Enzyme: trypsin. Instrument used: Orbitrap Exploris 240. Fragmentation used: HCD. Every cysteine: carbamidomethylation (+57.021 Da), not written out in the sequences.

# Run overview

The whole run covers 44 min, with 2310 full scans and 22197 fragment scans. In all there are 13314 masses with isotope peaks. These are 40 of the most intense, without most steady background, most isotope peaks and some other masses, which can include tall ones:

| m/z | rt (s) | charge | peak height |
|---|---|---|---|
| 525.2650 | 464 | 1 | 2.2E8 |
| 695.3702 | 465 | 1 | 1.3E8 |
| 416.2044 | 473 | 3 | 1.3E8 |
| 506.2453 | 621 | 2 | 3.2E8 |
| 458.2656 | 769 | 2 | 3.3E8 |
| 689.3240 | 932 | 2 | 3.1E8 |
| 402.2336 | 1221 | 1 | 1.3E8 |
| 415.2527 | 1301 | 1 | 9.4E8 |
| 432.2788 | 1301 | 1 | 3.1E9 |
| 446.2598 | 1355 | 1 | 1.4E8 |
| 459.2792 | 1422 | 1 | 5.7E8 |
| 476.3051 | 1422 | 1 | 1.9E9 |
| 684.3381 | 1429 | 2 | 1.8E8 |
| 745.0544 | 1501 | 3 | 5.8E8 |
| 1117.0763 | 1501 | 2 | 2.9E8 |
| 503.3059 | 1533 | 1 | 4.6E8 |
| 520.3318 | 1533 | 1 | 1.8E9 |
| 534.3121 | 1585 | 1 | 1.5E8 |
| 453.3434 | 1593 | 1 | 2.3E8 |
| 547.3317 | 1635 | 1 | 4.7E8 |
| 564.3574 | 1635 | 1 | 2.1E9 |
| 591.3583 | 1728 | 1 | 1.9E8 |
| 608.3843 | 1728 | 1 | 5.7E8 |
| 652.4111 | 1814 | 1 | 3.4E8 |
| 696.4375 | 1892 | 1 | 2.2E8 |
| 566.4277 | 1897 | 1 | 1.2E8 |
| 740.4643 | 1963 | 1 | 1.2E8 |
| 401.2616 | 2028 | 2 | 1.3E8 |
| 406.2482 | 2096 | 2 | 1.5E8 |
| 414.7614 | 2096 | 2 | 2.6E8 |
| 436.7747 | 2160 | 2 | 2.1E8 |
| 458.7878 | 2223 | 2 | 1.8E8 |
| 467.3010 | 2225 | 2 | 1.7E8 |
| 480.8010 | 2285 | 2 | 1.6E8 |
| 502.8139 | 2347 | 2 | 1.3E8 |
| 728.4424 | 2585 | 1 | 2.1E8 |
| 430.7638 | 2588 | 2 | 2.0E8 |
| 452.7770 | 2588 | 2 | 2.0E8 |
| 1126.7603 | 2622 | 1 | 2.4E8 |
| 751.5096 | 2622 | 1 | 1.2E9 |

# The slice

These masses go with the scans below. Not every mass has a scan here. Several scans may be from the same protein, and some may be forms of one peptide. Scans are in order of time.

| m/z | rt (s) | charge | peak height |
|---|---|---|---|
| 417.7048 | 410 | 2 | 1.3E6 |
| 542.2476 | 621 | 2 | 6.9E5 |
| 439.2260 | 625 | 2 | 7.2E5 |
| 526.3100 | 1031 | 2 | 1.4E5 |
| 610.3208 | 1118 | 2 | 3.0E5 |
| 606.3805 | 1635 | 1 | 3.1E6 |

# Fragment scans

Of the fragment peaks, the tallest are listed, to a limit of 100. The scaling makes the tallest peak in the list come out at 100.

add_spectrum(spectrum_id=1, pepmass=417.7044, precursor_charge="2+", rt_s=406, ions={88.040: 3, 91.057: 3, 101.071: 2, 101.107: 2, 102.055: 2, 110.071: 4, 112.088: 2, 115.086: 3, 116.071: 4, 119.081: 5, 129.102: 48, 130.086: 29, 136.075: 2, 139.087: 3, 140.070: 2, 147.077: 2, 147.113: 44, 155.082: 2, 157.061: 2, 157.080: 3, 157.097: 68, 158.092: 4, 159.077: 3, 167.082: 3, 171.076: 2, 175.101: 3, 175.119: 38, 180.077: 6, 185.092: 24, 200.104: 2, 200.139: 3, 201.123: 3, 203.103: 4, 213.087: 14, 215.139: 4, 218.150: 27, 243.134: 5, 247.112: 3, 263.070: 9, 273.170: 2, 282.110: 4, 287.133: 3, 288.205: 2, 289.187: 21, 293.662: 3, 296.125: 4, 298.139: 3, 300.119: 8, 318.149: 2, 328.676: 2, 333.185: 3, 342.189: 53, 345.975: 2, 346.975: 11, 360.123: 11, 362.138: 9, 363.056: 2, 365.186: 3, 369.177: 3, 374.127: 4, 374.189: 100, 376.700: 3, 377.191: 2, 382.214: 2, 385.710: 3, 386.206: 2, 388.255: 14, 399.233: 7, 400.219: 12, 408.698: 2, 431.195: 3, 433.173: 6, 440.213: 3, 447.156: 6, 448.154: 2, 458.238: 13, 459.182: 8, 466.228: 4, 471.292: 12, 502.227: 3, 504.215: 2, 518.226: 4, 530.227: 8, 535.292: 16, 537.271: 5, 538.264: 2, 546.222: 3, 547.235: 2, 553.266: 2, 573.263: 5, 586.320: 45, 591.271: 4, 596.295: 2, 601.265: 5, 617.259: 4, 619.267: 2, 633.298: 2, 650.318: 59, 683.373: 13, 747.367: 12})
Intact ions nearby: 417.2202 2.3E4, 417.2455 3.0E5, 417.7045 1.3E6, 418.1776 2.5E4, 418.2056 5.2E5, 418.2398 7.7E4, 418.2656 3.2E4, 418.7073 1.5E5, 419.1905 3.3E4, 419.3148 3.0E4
Likeliest peptide: SPDM(+15.99)VAAK
P(correct): 99%
Competing matches: none
Interpreted peaks: y(1) +K 147.113, y(2) +A 218.150, y(3) +A 289.187, y(4) +V 388.255, y(5) +M(+15.99) 535.292, y(6) +D 650.318, y(7) +P 747.367, y(7)^2+ 374.189, b(2) +SP 185.092, b(3) +D 300.119, b(4) +M(+15.99) 447.156, b(5) +V 546.222, b(6) +A 617.259, y(1)-H2O 129.102, y(1)-NH3 130.086, y(2)-H2O 200.139, y(2)-NH3 201.123, y(5)-CH4SO 471.292, y(6)-CH4SO 586.320, y(7)-CH4SO 683.373, y(7)-CH4SO^2+ 342.189, y(7)-H2O^2+ 365.186, b(2)-H2O 167.082, b(3)-H2O 282.110, a(2) 157.097, a(5) 518.226, parent-H2O^2+ 408.698, internal PD 213.087, internal M(+15.99)V 247.112, internal DM(+15.99) 263.070, internal M(+15.99)VA 318.149, internal PDM(+15.99) 360.123, internal DM(+15.99)V 362.138, internal DM(+15.99)VA 433.173, internal PDM(+15.99)VA 530.227, internal PDM(+15.99)VAA 601.265, D immonium 88.040, K immonium 101.107

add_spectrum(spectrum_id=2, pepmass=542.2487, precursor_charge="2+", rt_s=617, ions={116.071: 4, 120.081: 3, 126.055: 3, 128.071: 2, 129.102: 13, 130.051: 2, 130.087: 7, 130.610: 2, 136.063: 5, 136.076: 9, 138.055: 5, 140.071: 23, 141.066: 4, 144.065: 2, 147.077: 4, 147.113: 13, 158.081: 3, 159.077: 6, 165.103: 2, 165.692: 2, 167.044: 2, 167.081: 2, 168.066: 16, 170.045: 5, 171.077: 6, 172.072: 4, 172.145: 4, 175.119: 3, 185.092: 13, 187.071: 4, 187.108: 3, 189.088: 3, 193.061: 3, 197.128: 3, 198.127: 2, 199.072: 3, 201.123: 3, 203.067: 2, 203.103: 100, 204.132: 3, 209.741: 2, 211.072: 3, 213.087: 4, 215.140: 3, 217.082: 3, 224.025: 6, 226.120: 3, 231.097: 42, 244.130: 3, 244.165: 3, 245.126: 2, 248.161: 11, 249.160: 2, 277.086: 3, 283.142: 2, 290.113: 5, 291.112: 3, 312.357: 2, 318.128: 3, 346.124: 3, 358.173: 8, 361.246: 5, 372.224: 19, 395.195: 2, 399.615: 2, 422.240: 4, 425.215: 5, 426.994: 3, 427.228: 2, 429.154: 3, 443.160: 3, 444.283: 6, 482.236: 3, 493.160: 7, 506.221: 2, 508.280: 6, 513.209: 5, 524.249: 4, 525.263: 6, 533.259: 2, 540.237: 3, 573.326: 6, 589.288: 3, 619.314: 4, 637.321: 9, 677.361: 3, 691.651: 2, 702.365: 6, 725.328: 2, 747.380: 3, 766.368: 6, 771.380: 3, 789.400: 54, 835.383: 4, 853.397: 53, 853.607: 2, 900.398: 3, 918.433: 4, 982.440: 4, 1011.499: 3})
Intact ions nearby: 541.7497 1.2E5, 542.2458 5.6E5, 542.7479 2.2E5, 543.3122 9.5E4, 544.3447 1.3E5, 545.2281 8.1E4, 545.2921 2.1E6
Likeliest peptide: TESEEM(+15.99)LTK
P(correct): 99%
Competing matches: none
Interpreted peaks: y(1) +K 147.113, y(2) +T 248.161, y(3) +L 361.246, y(4) +M(+15.99) 508.280, y(5) +E 637.321, y(6) +E 766.368, y(7) +S 853.397, y(8) +E 982.440, b(2) +TE 231.097, b(3) +S 318.128, y(1)-H2O 129.102, y(1)-NH3 130.087, y(4)-CH4SO 444.283, y(5)-CH4SO 573.326, y(5)-H2O 619.314, y(6)-CH4SO 702.365, y(7)-CH4SO 789.400, y(7)-H2O 835.383, b(2)-H2O 213.087, a(2) 203.103, internal ES-CO 189.088, internal LT-H2O 197.128, internal ES-H2O 199.072, internal LT 215.140, internal ES 217.082, internal EM(+15.99) 277.086, internal ESE 346.124, internal SEEM(+15.99) 493.160

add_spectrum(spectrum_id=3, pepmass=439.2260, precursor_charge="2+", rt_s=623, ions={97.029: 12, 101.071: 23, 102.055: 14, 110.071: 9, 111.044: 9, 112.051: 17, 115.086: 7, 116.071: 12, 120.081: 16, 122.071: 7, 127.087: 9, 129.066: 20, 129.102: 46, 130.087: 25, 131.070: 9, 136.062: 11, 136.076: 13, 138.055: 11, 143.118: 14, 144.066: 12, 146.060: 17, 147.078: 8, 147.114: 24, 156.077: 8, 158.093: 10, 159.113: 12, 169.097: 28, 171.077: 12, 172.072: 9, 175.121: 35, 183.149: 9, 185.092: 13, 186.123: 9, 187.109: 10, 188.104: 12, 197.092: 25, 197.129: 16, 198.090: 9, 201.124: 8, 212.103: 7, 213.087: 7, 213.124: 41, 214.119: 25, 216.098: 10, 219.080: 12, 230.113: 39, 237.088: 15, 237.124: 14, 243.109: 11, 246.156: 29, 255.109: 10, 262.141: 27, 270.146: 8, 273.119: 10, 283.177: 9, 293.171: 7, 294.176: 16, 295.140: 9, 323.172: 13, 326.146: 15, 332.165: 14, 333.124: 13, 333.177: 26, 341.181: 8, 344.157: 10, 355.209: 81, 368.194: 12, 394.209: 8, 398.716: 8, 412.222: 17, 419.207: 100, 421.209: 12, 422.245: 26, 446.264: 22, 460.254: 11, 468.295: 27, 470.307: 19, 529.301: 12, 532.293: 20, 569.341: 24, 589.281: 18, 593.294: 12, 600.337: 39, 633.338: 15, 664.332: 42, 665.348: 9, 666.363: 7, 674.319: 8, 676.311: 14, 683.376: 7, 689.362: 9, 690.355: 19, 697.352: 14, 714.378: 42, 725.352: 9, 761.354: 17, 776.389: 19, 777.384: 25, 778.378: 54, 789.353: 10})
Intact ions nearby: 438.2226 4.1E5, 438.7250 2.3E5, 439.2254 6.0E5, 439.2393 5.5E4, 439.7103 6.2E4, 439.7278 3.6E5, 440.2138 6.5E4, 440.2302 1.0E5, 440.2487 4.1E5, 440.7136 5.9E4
Likeliest peptide: VNAM(+15.99)LADK
P(correct): 99%
Competing matches: none
Interpreted peaks: y(1) +K 147.114, y(2) +D 262.141, y(3) +A 333.177, y(4) +L 446.264, y(5) +M(+15.99) 593.294, y(6) +A 664.332, y(7) +N 778.378, b(2) +VN 214.119, y(1)-H2O 129.102, y(1)-NH3 130.087, y(5)-CH4SO 529.301, y(6)-CH4SO 600.337, y(7)-CH4SO 714.378, y(7)-NH3 761.354, b(2)-NH3 197.092, b(4)-CH4SO 368.194, a(2) 186.123
Further peaks fit a co-eluting peptide: AGNTLPM(+15.99)R (2+, m/z 438.22): b(2) 129.066, y(1) 175.121, b(3) 243.109, b(4) 344.157, y(3) 419.207, y(4) 532.293, y(5) 633.338

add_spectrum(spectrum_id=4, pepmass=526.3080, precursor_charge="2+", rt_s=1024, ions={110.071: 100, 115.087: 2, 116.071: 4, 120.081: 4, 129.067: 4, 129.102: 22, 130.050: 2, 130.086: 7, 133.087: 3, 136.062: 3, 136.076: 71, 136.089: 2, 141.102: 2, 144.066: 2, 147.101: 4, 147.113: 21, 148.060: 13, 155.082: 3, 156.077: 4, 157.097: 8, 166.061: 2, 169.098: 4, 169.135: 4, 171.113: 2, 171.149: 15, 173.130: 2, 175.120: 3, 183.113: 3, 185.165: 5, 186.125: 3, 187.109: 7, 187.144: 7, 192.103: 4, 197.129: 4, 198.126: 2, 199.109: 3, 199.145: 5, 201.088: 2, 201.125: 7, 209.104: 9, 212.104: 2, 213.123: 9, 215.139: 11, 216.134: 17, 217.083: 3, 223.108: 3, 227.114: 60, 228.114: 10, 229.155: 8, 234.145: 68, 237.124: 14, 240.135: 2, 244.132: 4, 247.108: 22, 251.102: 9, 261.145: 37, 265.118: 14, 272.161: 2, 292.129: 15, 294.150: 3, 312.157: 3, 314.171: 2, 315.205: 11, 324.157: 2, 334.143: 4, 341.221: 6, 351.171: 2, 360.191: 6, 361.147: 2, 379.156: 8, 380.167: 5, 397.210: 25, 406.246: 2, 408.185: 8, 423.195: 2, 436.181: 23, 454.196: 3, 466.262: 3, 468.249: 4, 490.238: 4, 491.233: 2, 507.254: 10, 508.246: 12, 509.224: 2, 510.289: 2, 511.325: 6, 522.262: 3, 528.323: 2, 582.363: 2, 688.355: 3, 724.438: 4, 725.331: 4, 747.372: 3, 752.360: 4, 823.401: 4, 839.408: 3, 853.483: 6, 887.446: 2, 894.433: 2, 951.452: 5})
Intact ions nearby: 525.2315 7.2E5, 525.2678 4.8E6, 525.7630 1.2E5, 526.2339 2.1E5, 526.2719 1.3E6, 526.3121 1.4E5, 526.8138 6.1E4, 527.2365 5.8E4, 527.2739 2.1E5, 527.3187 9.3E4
Likeliest peptide: VVEAAAPVPAK
P(correct): 90%
Competing matches: none
Interpreted peaks: y(1) +K 147.113, y(3) +PA 315.205, y(5) +PV 511.325, y(6) +A 582.363, y(8) +AA 724.438, y(9) +E 853.483, b(2) +VV 199.145, y(1)-H2O 129.102, y(1)-NH3 130.086, y(2)-NH3 201.125, a(2) 171.149

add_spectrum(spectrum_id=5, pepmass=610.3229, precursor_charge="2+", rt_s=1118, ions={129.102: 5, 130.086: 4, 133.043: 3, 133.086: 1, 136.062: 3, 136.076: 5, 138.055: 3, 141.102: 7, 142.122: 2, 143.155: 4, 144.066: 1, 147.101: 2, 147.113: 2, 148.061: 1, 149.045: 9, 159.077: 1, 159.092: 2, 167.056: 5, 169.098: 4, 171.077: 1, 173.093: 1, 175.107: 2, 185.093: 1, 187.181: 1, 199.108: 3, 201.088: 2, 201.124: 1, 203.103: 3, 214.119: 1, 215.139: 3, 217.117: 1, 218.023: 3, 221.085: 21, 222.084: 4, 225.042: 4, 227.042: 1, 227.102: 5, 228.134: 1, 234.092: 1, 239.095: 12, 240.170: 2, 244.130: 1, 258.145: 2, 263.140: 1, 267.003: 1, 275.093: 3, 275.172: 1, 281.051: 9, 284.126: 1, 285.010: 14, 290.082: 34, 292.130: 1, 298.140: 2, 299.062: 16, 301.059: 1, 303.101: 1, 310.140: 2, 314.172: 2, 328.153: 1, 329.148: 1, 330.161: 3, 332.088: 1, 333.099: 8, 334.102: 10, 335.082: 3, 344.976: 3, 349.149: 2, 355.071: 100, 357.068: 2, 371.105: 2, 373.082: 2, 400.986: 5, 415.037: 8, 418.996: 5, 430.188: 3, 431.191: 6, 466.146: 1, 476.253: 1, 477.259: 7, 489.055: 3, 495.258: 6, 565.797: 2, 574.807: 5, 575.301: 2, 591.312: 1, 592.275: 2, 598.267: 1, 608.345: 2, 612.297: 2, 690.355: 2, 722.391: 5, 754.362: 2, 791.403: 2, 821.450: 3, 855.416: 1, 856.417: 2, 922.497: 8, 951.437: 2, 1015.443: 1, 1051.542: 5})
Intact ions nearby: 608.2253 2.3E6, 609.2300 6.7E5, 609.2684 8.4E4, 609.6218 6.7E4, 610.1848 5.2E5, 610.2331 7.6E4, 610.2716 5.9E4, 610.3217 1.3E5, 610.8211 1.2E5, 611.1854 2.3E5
Likeliest peptide: APETVNIGYQK
P(correct): 90%
Competing matches: none
Interpreted peaks: y(1) +K 147.113, y(2) +Q 275.172, y(4) +GY 495.258, y(5) +I 608.345, y(6) +N 722.391, y(7) +V 821.450, y(8) +T 922.497, y(9) +E 1051.542, y(10)^2+ +P 574.807, b(2) +AP 169.098, b(3) +E 298.140, b(6) +TVN 612.297, y(1)-H2O 129.102, y(1)-NH3 130.086, y(2)-NH3 258.145, y(5)-NH3 591.312, y(10)-H2O^2+ 565.797, a(2) 141.102, Y immonium 136.076

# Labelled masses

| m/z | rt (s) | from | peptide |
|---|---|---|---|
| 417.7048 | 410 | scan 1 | SPDM(+15.99)VAAK |
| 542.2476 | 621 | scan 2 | TESEEM(+15.99)LTK |
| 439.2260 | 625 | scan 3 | VNAM(+15.99)LADK |
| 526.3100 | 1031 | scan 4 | VVEAAAPVPAK |
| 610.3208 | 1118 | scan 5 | APETVNIGYQK |
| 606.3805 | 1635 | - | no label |